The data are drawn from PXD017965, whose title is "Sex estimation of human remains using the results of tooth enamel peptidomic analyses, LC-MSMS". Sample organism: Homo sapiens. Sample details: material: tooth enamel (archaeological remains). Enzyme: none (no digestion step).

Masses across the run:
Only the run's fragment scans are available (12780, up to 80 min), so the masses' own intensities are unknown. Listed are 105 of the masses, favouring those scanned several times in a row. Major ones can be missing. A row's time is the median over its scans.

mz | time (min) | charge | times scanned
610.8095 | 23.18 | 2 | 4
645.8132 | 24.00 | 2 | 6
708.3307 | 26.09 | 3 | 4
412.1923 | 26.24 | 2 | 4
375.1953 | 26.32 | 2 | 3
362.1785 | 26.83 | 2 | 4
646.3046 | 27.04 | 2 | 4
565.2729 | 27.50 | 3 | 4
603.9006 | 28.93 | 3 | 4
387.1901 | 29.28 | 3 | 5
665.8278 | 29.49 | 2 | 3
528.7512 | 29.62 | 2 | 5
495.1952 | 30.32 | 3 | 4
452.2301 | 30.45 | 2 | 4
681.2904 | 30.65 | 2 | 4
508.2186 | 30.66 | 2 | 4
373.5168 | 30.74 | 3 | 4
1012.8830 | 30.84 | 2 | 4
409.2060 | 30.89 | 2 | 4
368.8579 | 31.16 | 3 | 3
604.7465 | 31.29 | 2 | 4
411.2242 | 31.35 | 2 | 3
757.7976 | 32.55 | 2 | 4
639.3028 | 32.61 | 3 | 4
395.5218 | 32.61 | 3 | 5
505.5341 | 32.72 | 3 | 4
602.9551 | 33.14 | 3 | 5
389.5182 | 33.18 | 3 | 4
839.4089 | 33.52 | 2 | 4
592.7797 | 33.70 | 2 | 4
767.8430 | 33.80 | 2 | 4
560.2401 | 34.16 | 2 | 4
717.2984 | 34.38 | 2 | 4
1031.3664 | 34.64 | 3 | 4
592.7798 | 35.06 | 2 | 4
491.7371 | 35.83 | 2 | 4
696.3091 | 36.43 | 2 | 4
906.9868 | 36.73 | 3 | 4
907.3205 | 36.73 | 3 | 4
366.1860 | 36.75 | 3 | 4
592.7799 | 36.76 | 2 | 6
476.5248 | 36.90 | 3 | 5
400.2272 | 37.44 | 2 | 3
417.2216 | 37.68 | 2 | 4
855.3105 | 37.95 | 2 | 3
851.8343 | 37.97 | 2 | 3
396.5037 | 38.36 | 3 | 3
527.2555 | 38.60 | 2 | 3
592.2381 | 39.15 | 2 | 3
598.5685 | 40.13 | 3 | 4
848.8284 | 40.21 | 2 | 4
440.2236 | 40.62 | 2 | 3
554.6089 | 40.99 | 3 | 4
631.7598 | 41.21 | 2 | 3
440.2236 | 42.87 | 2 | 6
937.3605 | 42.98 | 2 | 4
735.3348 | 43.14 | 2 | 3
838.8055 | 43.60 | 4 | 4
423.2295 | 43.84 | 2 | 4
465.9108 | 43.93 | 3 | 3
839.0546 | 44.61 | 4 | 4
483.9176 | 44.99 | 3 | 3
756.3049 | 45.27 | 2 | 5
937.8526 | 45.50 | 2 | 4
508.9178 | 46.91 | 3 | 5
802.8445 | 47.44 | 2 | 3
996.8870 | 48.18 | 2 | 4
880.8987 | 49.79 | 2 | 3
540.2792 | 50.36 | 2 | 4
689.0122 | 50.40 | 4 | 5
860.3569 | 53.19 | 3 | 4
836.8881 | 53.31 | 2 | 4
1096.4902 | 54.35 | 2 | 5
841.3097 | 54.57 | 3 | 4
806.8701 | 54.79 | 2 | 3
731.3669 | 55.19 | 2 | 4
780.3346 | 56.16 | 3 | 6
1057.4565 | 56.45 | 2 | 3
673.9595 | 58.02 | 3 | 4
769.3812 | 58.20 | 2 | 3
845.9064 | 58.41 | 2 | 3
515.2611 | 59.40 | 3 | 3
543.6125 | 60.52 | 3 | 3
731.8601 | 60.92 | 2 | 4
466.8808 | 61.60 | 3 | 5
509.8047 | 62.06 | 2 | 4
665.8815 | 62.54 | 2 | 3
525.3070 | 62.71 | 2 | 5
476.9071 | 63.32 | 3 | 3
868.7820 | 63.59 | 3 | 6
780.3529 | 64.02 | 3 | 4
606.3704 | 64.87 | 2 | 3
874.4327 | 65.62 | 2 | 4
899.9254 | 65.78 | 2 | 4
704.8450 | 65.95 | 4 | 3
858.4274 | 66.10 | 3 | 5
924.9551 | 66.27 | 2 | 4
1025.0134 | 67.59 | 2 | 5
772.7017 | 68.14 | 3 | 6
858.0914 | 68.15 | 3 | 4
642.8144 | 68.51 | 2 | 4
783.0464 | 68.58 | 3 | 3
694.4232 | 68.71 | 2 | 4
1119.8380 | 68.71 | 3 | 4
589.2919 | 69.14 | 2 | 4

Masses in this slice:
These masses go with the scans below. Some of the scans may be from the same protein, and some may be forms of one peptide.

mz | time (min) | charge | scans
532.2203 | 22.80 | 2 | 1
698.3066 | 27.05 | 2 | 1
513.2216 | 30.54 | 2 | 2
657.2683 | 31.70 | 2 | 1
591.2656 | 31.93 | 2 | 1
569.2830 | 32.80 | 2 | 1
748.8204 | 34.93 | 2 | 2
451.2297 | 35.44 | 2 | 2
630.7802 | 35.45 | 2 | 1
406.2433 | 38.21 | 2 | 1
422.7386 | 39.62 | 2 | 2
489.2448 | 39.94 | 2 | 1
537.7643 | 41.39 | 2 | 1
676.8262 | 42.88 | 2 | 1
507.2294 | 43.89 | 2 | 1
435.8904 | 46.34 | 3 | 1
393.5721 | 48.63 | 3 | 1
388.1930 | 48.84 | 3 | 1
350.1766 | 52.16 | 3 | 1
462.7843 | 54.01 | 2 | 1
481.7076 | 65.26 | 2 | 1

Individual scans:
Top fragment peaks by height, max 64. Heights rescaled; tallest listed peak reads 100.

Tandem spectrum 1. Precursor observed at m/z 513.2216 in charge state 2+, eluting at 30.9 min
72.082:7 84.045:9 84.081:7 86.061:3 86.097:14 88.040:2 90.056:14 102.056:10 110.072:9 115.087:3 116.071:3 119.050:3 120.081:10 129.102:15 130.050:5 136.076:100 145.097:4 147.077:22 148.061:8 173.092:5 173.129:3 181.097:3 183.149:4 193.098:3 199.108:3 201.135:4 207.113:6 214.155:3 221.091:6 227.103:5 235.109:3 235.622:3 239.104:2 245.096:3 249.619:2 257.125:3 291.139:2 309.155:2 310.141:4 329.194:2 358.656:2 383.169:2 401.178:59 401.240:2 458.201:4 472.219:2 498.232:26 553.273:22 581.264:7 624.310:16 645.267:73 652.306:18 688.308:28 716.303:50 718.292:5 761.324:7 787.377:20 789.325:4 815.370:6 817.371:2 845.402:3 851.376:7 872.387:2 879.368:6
Leading candidate: REDPM[Oxidation]AYGA
Conf.: 0.99
Lower-ranked matches: none
Source protein: Ameloblastin (AMBN, Q9NP70)
Fragment assignments: Y immonium at 136.076; b5 at 645.267; b3 at 401.178; b6 at 716.303; a6 at 688.308; b4 at 498.232; y2 at 147.077; b6-CH4SO at 652.306; y1 at 90.056; E immonium at 102.056; E-H2O immonium at 84.045; a7 at 851.376; b7 at 879.368; internal-YG at 221.091; internal-AY-CO at 207.113; b7-CH4SO at 815.370; y3 at 310.141; internal-PM[Oxidation] at 245.096; internal-AY at 235.109; internal-YG-CO at 193.098; b4²⁺ at 249.619; D immonium at 88.040; b8-CH4SO at 872.387; b3-H2O at 383.169; b6²⁺ at 358.656

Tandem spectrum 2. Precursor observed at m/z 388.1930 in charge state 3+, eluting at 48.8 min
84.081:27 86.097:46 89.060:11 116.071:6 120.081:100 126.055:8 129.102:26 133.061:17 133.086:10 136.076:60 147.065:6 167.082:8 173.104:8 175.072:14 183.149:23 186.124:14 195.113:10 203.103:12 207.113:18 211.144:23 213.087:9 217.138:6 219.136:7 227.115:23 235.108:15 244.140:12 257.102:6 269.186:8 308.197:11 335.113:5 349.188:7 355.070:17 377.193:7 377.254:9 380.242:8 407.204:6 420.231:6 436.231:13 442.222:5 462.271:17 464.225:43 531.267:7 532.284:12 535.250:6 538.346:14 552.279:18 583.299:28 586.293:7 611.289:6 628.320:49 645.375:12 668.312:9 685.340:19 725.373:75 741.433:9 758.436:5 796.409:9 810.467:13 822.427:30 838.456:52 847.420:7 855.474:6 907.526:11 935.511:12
Leading candidate: SRYGFGKSFN
Conf.: 0.99
Lower-ranked matches: none
Source protein: Ameloblastin (AMBN, Q9NP70)
Fragment assignments: F immonium at 120.081; Y immonium at 136.076; b4 at 464.225; a5 at 583.299; K-NH3 immonium at 84.081; b2-NH3 at 227.115; y5 at 552.279; y1 at 133.061; a4 at 436.231; b2 at 244.140; b6 at 668.312; b7 at 796.409; internal-RYG at 377.193; y5-NH3 at 535.250; b3 at 407.204; b5 at 611.289; b8²⁺ at 442.222

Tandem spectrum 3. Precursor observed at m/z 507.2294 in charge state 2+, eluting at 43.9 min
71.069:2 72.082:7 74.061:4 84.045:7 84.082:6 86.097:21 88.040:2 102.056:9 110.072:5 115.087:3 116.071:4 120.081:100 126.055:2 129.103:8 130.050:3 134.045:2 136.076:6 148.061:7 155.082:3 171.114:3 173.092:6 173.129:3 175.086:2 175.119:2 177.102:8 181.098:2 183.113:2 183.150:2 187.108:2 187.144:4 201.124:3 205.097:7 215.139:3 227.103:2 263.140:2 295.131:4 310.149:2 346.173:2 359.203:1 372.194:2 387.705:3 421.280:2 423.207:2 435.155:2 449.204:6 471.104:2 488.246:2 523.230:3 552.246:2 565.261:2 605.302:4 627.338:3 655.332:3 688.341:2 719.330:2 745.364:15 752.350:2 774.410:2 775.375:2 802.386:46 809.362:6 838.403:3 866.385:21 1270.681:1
Leading candidate: FGGM[Oxidation]RPGFE
Conf.: 0.99
Lower-ranked matches: none
Source protein: Ameloblastin (AMBN, Q9NP70)
Fragment assignments: F immonium at 120.081; y8-CH4SO at 802.386; b8 at 866.385; y7-CH4SO at 745.364; E immonium at 102.056; a2 at 177.102; b2 at 205.097; y1 at 148.061; E-H2O immonium at 84.045; y7 at 809.362; y4 at 449.204; y2 at 295.131; y5 at 605.302; internal-PG at 155.082; a8 at 838.403; y1-H2O at 130.050; b7-CH4SO at 655.332; b7 at 719.330; y6-CH4SO at 688.341; y6 at 752.350; b5 at 565.261

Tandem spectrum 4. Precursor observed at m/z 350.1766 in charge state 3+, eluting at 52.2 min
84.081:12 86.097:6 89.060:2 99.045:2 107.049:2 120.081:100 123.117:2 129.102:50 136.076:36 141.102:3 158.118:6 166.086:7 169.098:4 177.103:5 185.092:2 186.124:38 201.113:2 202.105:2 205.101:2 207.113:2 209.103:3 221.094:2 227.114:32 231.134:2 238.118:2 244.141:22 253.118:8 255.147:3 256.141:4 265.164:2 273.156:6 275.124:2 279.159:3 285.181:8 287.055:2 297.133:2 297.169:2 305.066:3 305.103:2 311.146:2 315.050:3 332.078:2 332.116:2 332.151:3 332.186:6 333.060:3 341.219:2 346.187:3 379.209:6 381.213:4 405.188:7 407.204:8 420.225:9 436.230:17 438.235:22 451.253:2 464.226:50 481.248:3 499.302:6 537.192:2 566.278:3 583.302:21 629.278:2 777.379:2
Relative to scan 2, the neutral mass is about 114.05 Da lighter. Recurring here: that scan's b2, b3 and b4. Moved by the same mass: that scan's y5 to 438.235 (y4 here).
Leading candidate: SRYGFGKSF
Conf.: 0.90
Lower-ranked matches: none
Source protein: Ameloblastin (AMBN, Q9NP70)
Fragment assignments: F immonium at 120.081; b4 at 464.226; internal-GK at 186.124; Y immonium at 136.076; b2-NH3 at 227.114; y4 at 438.235; b2 at 244.141; a4 at 436.230; K-NH3 immonium at 84.081; y4-H2O at 420.225; b3 at 407.204; y2 at 253.118; y1 at 166.086; internal-GKS at 273.156; a3 at 379.209; y3 at 381.213; internal-GKS-H2O at 255.147; y8²⁺ at 481.248; internal-YG at 221.094

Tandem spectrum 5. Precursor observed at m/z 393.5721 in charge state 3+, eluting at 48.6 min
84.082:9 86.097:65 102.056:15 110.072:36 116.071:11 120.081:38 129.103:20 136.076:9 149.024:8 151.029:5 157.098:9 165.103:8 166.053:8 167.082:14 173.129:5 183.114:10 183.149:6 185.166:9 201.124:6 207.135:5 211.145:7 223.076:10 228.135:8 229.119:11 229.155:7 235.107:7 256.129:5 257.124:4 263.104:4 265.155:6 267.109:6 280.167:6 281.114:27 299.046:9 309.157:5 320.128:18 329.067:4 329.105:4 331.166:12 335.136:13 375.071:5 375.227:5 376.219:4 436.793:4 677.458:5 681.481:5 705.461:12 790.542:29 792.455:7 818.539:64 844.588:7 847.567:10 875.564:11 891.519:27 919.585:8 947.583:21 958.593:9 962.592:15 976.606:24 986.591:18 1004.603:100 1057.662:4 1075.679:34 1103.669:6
Leading candidate: LVRKALHEGVG
Conf.: 0.95
Lower-ranked matches: none
Source protein: Laminin subunit gamma-2 (LAMC2, Q13753)
Fragment assignments: b9 at 1004.603; L/I immonium at 86.097; b7 at 818.539; H immonium at 110.072; a10 at 1075.679; a7 at 790.542; a9 at 976.606; b8 at 947.583; b9-H2O at 986.591; E immonium at 102.056; a2 at 185.166; K-NH3 immonium at 84.082; y2-H2O at 157.098; a8 at 919.585; b10 at 1103.669; b6 at 681.481

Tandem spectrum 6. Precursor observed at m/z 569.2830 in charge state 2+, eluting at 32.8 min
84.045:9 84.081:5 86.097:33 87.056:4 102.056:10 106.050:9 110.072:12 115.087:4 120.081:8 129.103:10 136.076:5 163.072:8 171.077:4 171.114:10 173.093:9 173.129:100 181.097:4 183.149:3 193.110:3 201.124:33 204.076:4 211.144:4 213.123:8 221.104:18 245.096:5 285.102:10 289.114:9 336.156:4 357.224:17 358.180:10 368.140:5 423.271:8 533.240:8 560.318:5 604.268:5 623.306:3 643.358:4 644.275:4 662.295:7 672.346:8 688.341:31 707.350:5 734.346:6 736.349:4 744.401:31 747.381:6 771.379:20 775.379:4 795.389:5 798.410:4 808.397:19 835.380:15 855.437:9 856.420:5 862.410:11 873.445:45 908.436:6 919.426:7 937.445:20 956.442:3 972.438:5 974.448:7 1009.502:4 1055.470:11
Leading candidate: SLETM[Oxidation]RQLGS
Conf.: 0.99
Lower-ranked matches: none
Source protein: Ameloblastin (AMBN, Q9NP70)
Fragment assignments: a2 at 173.129; y8-CH4SO at 873.445; L/I immonium at 86.097; b2 at 201.124; y7-CH4SO at 744.401; y8 at 937.445; y7 at 808.397; b7 at 862.410; E immonium at 102.056; E-H2O immonium at 84.045; y1 at 106.050; y2 at 163.072; y8-H2O at 919.426; b6 at 734.346; y6 at 707.350; y5 at 560.318; b7-CH4SO at 798.410; y6-CH4SO at 643.358

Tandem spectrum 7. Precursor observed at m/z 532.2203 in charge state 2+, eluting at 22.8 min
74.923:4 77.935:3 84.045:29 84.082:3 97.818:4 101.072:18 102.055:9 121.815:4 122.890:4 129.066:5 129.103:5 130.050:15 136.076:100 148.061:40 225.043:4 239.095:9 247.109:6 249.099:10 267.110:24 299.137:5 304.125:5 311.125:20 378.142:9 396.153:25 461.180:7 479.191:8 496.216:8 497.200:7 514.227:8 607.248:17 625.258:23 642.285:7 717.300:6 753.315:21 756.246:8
Leading candidate: EHETQQYE
Conf.: 0.98
Lower-ranked matches: none
Source protein: Ameloblastin (AMBN, Q9NP70)
Fragment assignments: Y immonium at 136.076; y1 at 148.061; E-H2O immonium at 84.045; b3 at 396.153; b2 at 267.110; b5 at 625.258; b6 at 753.315; y2 at 311.125; Q immonium at 101.072; b5-H2O at 607.248; y1-H2O at 130.050; b4²⁺ at 249.099; b3-H2O at 378.142; a1 at 102.055; internal-HETQ at 496.216; b4-H2O at 479.191; b4 at 497.200; b5-H2O²⁺ at 304.125

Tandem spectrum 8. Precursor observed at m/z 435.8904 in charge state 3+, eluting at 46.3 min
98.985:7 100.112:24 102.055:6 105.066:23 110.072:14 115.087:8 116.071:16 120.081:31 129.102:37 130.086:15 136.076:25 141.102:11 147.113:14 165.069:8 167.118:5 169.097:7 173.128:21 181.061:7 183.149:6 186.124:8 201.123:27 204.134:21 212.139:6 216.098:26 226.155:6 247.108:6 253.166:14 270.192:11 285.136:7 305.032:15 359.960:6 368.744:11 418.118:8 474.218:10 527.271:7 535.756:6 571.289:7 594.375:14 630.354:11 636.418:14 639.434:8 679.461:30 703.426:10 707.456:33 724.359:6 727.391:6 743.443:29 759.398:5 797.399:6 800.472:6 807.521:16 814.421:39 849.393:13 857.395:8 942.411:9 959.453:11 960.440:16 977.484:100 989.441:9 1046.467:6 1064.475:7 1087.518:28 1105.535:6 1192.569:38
Leading candidate: LSQYSRYGFGK
Conf.: 0.99
Lower-ranked matches: none
Source protein: Ameloblastin (AMBN, Q9NP70)
Fragment assignments: y8 at 977.484; y7 at 814.421; y10 at 1192.569; y1-H2O at 129.102; F immonium at 120.081; b2 at 201.123; internal-SQ at 216.098; Y immonium at 136.076; y2 at 204.134; a2 at 173.128; y1-NH3 at 130.086; y1 at 147.113; y2-H2O at 186.124; y5 at 571.289; y9 at 1105.535; y6 at 727.391; y7-NH3 at 797.399

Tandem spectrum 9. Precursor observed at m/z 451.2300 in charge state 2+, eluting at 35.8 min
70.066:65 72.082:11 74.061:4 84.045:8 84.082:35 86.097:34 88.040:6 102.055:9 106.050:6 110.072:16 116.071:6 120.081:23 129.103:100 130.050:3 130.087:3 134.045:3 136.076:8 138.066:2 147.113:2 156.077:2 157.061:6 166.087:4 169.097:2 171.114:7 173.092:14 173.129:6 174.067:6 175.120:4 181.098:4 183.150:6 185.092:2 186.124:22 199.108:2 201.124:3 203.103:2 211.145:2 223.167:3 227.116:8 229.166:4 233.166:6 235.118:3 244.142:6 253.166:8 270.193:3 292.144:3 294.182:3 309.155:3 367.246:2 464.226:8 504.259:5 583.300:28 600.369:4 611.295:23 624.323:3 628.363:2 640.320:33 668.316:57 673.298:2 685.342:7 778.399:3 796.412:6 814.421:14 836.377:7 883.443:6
Compared with scan 4, this peptide measures about 147.06 Da lighter. Shared peaks include that scan's b2 and b4. Shifted by that mass: that scan's y2 to 106.050 (y1 here).
Leading candidate: SRYGFGKS
Conf.: 0.98
Lower-ranked matches: none
Source protein: Ameloblastin (AMBN, Q9NP70)
Fragment assignments: b6 at 668.316; K-NH3 immonium at 84.082; a6 at 640.320; a5 at 583.300; F immonium at 120.081; b5 at 611.295; y7 at 814.421; b4 at 464.226; b2-NH3 at 227.116; Y immonium at 136.076; b2 at 244.142; b7 at 796.412; y1 at 106.050; y1-H2O at 88.040; b7-H2O at 778.399

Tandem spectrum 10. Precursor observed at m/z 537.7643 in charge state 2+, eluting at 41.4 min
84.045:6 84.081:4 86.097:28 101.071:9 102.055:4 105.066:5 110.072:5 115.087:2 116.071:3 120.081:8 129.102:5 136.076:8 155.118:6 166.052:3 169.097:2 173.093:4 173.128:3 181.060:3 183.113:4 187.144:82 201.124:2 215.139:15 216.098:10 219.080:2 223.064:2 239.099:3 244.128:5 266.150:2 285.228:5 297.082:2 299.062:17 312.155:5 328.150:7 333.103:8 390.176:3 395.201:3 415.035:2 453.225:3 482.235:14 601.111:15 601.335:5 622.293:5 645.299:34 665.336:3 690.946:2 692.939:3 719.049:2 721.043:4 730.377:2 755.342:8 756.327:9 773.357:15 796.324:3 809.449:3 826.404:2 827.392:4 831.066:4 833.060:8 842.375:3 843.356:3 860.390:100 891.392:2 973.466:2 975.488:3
Leading candidate: TLSQYSRYG
Conf.: 0.99
Lower-ranked matches: none
Source protein: Ameloblastin (AMBN, Q9NP70)
Fragment assignments: y7 at 860.390; a2 at 187.144; y5 at 645.299; L/I immonium at 86.097; b2 at 215.139; y6 at 773.357; y4 at 482.235; internal-SQ at 216.098; Q immonium at 101.071; y6-NH3 at 756.327; y6-H2O at 755.342; Y immonium at 136.076; Q-NH3 immonium at 84.045; internal-LS-H2O at 183.113; internal-LS-CO at 173.128; y7-H2O at 842.375; y3 at 395.201; y7-NH3 at 843.356; internal-LS at 201.124; y8 at 973.466

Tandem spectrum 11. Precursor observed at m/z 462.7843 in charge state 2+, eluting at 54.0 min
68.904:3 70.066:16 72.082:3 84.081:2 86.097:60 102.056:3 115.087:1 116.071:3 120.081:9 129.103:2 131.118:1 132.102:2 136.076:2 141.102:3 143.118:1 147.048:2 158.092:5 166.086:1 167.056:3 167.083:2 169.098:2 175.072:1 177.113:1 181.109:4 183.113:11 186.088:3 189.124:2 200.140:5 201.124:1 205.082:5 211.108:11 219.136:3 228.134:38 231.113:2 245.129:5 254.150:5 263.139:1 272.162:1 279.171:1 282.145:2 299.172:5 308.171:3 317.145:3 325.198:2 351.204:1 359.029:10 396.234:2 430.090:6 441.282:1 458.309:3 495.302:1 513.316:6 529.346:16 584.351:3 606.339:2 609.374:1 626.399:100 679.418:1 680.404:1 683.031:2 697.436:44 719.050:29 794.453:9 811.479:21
Leading candidate: LNAPARLGI
Conf.: 0.99
Lower-ranked matches: none
Source protein: Ameloblastin (AMBN, Q9NP70)
Fragment assignments: y6 at 626.399; L/I immonium at 86.097; y7 at 697.436; b2 at 228.134; y8 at 811.479; P immonium at 70.066; y5 at 529.346; b2-NH3 at 211.108; y8-NH3 at 794.453; b3 at 299.172; a2 at 200.140; internal-NA-CO at 158.092; y4 at 458.309; internal-AP-CO at 141.102; internal-NA at 186.088; internal-PAR at 325.198; b6-NH3 at 606.339; y1 at 132.102; b3-NH3 at 282.145; internal-AP at 169.098; internal-APAR at 396.234; y2 at 189.124; y6-NH3 at 609.374; y7-NH3 at 680.404; internal-PARLG at 495.302; y4-NH3 at 441.282

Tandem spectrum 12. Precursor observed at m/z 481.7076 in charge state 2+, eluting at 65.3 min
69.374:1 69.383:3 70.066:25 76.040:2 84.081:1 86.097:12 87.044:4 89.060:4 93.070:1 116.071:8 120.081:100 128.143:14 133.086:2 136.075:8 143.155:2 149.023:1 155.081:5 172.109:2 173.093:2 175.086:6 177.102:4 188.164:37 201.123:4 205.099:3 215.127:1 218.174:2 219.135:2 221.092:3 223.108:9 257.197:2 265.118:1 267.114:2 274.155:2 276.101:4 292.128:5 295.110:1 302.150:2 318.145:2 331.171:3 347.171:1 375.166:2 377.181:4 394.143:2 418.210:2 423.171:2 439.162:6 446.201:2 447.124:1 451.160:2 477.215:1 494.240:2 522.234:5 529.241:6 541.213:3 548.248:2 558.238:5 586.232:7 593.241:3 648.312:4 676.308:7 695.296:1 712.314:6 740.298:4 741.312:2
Leading candidate: YGAM[Oxidation]FPGFG
Conf.: 0.99
Lower-ranked matches: none
Source protein: Ameloblastin (AMBN, Q9NP70)
Fragment assignments: F immonium at 120.081; P immonium at 70.066; y2 at 223.108; Y immonium at 136.075; b5 at 586.232; b7-CH4SO at 676.308; a7 at 712.314; b4 at 439.162; a5 at 558.238; b5-CH4SO at 522.234; internal-PG at 155.081; b3 at 292.128; internal-GAM[Oxidation] at 276.101; y4 at 377.181; b7 at 740.298; b2 at 221.092; internal-FPG at 302.150; b4-CH4SO at 375.166; internal-M[Oxidation]F-CO at 267.114; internal-GAM[Oxidation]F at 423.171; y1 at 76.040; internal-M[Oxidation]F at 295.110

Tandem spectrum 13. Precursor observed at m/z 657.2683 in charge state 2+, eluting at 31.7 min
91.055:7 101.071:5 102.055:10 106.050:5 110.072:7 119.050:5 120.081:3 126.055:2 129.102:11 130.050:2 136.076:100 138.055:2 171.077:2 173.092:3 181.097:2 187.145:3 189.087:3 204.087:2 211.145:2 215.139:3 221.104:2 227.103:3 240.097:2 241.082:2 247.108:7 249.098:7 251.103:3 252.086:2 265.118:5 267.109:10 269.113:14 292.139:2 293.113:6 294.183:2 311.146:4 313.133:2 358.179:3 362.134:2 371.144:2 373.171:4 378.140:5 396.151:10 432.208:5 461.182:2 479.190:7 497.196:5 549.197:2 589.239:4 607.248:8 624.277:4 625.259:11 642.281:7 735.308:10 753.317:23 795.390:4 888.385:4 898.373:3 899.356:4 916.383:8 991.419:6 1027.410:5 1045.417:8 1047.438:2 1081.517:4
Compared with scan 7, the neutral mass is about 250.10 Da heavier. The peaks in common include scan 7's b2, b3, b4, b5 and b6.
Leading candidate: EHETQQYEYS
Conf.: 0.99
Lower-ranked matches: none
Source protein: Ameloblastin (AMBN, Q9NP70)
Fragment assignments: Y immonium at 136.076; b6 at 753.317; y2 at 269.113; b5 at 625.259; b2 at 267.109; b6-H2O at 735.308; b3 at 396.151; a1 at 102.055; b5-H2O at 607.248; b7 at 916.383; b8 at 1045.417; H immonium at 110.072; b2-H2O at 249.098; b4-H2O at 479.190; internal-YE at 293.113; b8-H2O at 1027.410; b4 at 497.196; b3-H2O at 378.140; Q immonium at 101.071; internal-YE-CO at 265.118; y1 at 106.050; a7 at 888.385; b7-NH3 at 899.356; b7-H2O at 898.373; y2-H2O at 251.103; b5²⁺ at 313.133; y8 at 1047.438

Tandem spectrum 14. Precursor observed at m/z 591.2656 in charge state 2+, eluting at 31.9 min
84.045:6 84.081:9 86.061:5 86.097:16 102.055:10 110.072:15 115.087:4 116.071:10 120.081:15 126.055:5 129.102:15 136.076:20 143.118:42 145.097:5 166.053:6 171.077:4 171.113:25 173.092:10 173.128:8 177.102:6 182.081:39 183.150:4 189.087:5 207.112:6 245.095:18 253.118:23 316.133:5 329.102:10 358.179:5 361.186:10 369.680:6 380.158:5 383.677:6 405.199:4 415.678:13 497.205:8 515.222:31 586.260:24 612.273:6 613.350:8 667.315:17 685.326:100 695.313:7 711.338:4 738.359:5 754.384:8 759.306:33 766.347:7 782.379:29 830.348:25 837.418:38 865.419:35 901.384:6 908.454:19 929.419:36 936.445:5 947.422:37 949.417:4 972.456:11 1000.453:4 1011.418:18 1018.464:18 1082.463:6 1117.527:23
Leading candidate: VAGGREDPM[Oxidation]AY
Conf.: 0.99
Lower-ranked matches: none
Source protein: Ameloblastin (AMBN, Q9NP70)
Fragment assignments: b7 at 685.326; a2 at 143.118; y1 at 182.081; y9-CH4SO at 947.422; b9 at 929.419; b9-CH4SO at 865.419; b8 at 782.379; b2 at 171.113; y2 at 253.118; Y immonium at 136.076; y10-CH4SO at 1018.464; y9 at 1011.418; b7-H2O at 667.315; a10 at 972.456; E immonium at 102.055; y4 at 497.205; a8 at 754.384; E-H2O immonium at 84.045; y10 at 1082.463; internal-PM[Oxidation]A at 316.133; b10 at 1000.453

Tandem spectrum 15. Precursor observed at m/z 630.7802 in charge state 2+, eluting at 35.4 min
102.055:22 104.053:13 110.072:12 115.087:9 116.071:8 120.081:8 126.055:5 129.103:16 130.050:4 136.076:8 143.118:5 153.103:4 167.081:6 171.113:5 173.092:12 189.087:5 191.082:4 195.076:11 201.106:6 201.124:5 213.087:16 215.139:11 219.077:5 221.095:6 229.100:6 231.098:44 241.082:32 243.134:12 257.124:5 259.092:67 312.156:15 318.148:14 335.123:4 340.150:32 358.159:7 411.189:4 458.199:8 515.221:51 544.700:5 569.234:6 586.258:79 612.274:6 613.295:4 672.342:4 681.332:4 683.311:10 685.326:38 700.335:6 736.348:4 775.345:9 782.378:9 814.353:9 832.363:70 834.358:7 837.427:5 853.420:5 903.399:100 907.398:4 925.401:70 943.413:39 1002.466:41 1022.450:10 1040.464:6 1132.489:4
Leading candidate: EEVAGGREDPMA
Conf.: 0.99
Lower-ranked matches: none
Source protein: Ameloblastin (AMBN, Q9NP70)
Fragment assignments: y9 at 903.399; b11²⁺ at 586.258; b9-H2O at 925.401; y8 at 832.363; b2 at 259.092; a2 at 231.098; y10 at 1002.466; b9 at 943.413; b3-H2O at 340.150; b2-H2O at 241.082; a1 at 102.055; internal-DP at 213.087; y3 at 318.148; M immonium at 104.053; b10-H2O at 1022.450; y7 at 775.345; y8-H2O at 814.353; internal-GRED at 458.199; b3 at 358.159; y2 at 221.095; internal-PM-CO at 201.106; b10 at 1040.464; internal-PM at 229.100; internal-VA-CO at 143.118; internal-VA at 171.113; b4-H2O at 411.189; b7-H2O at 681.332

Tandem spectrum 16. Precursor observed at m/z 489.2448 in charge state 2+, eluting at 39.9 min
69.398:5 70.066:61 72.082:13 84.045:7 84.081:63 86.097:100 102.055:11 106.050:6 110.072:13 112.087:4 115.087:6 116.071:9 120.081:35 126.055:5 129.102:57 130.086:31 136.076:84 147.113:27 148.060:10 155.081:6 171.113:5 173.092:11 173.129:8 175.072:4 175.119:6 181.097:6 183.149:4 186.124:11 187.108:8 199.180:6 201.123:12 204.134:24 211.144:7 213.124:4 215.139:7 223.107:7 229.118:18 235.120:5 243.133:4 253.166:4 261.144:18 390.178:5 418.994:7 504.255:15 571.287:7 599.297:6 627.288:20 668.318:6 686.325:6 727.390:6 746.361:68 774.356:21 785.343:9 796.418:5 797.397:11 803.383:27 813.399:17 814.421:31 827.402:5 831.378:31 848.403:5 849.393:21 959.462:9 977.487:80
Relative to scan 8, this peptide measures about 328.17 Da lighter. Shared peaks include that scan's y1, y2, y5, y6 and y7.
Leading candidate: YSRYGFGK
Conf.: 0.99
Lower-ranked matches: none
Source protein: Ameloblastin (AMBN, Q9NP70)
Fragment assignments: Y immonium at 136.076; precursor at 977.487; a6 at 746.361; K-NH3 immonium at 84.081; y1-H2O at 129.102; F immonium at 120.081; y7 at 814.421; y1-NH3 at 130.086; b7 at 831.378; a7 at 803.383; y1 at 147.113; y2 at 204.134; b6 at 774.356; b5 at 627.288; y7-NH3 at 797.397; y2-H2O at 186.124; y2-NH3 at 187.108; a2 at 223.107; y5 at 571.287; y6 at 727.390; a5 at 599.297; y7-H2O at 796.418; b3-NH3 at 390.178; R-NH3 immonium at 112.087

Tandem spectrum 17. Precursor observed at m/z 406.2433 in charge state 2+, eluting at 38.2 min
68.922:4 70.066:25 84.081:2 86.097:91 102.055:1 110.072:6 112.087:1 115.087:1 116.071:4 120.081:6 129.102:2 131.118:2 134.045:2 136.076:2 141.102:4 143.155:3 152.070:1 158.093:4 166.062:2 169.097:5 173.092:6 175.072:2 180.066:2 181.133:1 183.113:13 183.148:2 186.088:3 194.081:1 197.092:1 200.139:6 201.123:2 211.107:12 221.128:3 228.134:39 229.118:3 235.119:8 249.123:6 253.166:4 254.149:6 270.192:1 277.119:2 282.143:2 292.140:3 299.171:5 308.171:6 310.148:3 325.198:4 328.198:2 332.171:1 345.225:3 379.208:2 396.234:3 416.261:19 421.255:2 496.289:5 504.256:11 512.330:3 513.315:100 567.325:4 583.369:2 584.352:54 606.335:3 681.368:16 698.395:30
Compared with scan 11, the neutral mass is about 113.08 Da lighter. Shared peaks include that scan's b2 and b3. Shifted by that mass: that scan's y4 to 345.225 (y3 here), y5 to 416.261 (y4 here), y6 to 513.315 (y5 here), y7 to 584.352 (y6 here), y8 to 698.395 (y7 here).
Leading candidate: LNAPARLG
Conf.: 0.99
Lower-ranked matches: none
Source protein: Ameloblastin (AMBN, Q9NP70)
Fragment assignments: y5 at 513.315; L/I immonium at 86.097; y6 at 584.352; b2 at 228.134; y7 at 698.395; P immonium at 70.066; y4 at 416.261; y7-NH3 at 681.368; b2-NH3 at 211.107; a2 at 200.139; internal-AP at 169.097; b3 at 299.171; y5-NH3 at 496.289; internal-PAR at 325.198; internal-NA-CO at 158.093; internal-AP-CO at 141.102; y6-NH3 at 567.325; y3 at 345.225; b6-NH3 at 606.335; internal-APAR at 396.234; internal-NA at 186.088; y3-NH3 at 328.198; b3-NH3 at 282.143; R-NH3 immonium at 112.087; internal-RL at 270.192

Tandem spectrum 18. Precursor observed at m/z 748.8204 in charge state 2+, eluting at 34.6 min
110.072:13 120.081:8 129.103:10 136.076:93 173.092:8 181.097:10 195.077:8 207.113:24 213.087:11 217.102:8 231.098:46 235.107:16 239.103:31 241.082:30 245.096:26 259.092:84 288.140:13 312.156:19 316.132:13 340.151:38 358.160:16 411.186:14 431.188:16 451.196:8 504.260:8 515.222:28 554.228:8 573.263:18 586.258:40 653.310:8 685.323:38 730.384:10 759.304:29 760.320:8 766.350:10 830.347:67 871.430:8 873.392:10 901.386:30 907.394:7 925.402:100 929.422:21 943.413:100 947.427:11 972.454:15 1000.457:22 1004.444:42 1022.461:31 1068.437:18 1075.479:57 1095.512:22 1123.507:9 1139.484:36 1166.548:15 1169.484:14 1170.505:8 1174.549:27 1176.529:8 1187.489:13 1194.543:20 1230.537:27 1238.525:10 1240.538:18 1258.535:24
Compared with scan 15, this peptide measures about 236.08 Da heavier. Recurring here: that scan's b2, b3 and b9. Moved by the same mass: that scan's y3 to 554.228 (y5 here), y8 to 1068.437 (y10 here), y9 to 1139.484 (y11 here).
Leading candidate: EEVAGGREDPM[Oxidation]AYG
Conf.: 0.90
Lower-ranked matches: none
Source protein: Ameloblastin (AMBN, Q9NP70)
Fragment assignments: b9-H2O at 925.402; b9 at 943.413; Y immonium at 136.076; b2 at 259.092; y11-CH4SO at 1075.479; a2 at 231.098; y10-CH4SO at 1004.444; b3-H2O at 340.151; y11 at 1139.484; y2 at 239.103; b10-H2O at 1022.461; b2-H2O at 241.082; a12 at 1230.537; y12-CH4SO at 1174.549; internal-PM[Oxidation] at 245.096; internal-AY-CO at 207.113; b12 at 1258.535; b12-CH4SO at 1194.543; y10 at 1068.437; b12-H2O at 1240.538; internal-AY at 235.107; b3 at 358.160; b4-H2O at 411.186; b11-H2O at 1169.484; internal-PM[Oxidation]A at 316.132; b11 at 1187.489; internal-DP at 213.087; y9-CH4SO at 947.427; b11-CH4SO at 1123.507; y5 at 554.228; internal-PM[Oxidation]-CO at 217.102

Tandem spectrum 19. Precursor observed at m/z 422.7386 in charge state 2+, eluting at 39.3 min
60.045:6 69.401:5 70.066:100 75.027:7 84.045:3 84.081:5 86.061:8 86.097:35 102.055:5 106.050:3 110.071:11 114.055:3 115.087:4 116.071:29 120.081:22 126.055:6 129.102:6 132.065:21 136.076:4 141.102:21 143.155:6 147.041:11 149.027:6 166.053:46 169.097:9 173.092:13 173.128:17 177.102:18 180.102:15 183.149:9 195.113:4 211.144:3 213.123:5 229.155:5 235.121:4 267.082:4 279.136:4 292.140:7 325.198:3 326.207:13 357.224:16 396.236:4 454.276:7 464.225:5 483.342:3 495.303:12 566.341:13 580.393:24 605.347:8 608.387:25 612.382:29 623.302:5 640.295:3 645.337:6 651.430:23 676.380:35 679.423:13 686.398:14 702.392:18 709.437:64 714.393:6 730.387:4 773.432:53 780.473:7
Leading candidate: APARLGIM[Oxidation]
Conf.: 0.99
Lower-ranked matches: none
Source protein: Ameloblastin (AMBN, Q9NP70)
Fragment assignments: P immonium at 70.066; y7-CH4SO at 709.437; y7 at 773.432; y1 at 166.053; L/I immonium at 86.097; y6 at 676.380; y6-CH4SO at 612.382; internal-PARLGI at 608.387; a7 at 651.430; a2 at 141.102; b6 at 566.341; b7 at 679.423; internal-PARLG at 495.303; b2 at 169.097; y5 at 605.347; y1-CH4SO at 102.055; b4 at 396.236; y2 at 279.136; internal-PAR at 325.198

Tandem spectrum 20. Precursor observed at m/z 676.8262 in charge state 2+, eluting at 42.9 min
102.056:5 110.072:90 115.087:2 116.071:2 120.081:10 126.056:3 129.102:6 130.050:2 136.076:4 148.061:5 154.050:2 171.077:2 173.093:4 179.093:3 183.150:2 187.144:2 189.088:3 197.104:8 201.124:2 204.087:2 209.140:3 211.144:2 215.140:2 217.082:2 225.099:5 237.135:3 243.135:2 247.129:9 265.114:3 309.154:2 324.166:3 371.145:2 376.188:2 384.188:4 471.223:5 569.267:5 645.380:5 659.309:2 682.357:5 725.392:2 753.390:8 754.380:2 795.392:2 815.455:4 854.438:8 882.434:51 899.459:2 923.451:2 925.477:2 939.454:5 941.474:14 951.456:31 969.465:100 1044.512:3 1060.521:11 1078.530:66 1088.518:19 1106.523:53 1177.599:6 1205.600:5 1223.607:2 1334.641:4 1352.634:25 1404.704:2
Leading candidate: [Gln->pyro-Glu]-QEATRLAESHVE
Conf.: 0.99
Lower-ranked matches: none
Source protein: Laminin subunit gamma-2 (LAMC2, Q13753)
Fragment assignments: b9 at 969.465; H immonium at 110.072; a10 at 1078.530; b10 at 1106.523; b8 at 882.434; b9-H2O at 951.456; b10-H2O at 1088.518; a9 at 941.474; y2 at 247.129; a8 at 854.438; internal-SH-CO at 197.104; b7 at 753.390; a11 at 1177.599; internal-SH at 225.099; y1 at 148.061; b11 at 1205.600; E immonium at 102.056; b5 at 569.267; b6 at 682.357; y4 at 471.223; internal-AT at 173.093; y3 at 384.188; internal-ES-CO at 189.088; internal-HV at 237.135; internal-SHV at 324.166; internal-HV-CO at 209.140; y8-NH3 at 923.451; y11-H2O at 1223.607; a7 at 725.392; internal-ES at 217.082; y1-H2O at 130.050

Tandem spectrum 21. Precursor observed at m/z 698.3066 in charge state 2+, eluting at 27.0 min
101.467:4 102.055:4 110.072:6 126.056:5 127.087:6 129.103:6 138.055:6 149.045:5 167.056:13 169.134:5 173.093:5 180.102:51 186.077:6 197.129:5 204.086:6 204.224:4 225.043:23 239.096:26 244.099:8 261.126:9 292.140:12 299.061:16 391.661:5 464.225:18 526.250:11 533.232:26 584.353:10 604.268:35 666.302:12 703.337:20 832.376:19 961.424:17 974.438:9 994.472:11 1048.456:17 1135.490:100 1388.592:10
Leading candidate: IM[Oxidation]SSEEVAGGRED
Conf.: 0.99
Lower-ranked matches: none
Source protein: Ameloblastin (AMBN, Q9NP70)
Fragment assignments: y11 at 1135.490; y6 at 604.268; y5 at 533.232; y7 at 703.337; y8 at 832.376; y9 at 961.424; y10 at 1048.456; b2 at 261.126; b2-CH4SO at 197.129; E immonium at 102.055

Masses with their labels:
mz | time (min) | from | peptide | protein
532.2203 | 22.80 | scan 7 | EHETQQYE | AMBN
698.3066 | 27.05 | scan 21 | IM[Oxidation]SSEEVAGGRED | AMBN
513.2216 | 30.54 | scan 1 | REDPM[Oxidation]AYGA | AMBN
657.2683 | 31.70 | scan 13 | EHETQQYEYS | AMBN
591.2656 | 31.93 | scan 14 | VAGGREDPM[Oxidation]AY | AMBN
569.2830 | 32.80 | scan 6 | SLETM[Oxidation]RQLGS | AMBN
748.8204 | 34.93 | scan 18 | EEVAGGREDPM[Oxidation]AYG | AMBN
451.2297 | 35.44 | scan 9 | SRYGFGKS | AMBN
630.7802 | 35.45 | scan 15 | EEVAGGREDPMA | AMBN
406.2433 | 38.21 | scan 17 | LNAPARLG | AMBN
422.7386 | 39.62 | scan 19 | APARLGIM[Oxidation] | AMBN
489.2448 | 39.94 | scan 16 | YSRYGFGK | AMBN
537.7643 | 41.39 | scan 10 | TLSQYSRYG | AMBN
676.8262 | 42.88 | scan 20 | [Gln->pyro-Glu]-QEATRLAESHVE | LAMC2
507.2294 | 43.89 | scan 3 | FGGM[Oxidation]RPGFE | AMBN
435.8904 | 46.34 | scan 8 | LSQYSRYGFGK | AMBN
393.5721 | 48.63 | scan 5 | LVRKALHEGVG | LAMC2
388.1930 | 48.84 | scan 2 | SRYGFGKSFN | AMBN
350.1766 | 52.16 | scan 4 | SRYGFGKSF | AMBN
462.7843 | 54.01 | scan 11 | LNAPARLGI | AMBN
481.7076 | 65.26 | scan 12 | YGAM[Oxidation]FPGFG | AMBN

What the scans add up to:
- Scans 1, 2, 3, 4, 6, 7, 8, 9, 10, 11, 12, 13, 14, 15, 16, 17, 18, 19 and 21: 19 peptides of Ameloblastin (AMBN, Q9NP70). These scans cover residues 43-52, 58-72, 93-102 and 251-290 of its 447 residues.
- Scans 5 and 20: 2 peptides of Laminin subunit gamma-2 (LAMC2, Q13753). These scans cover residues 759-770 and 792-802 of its 1193 residues.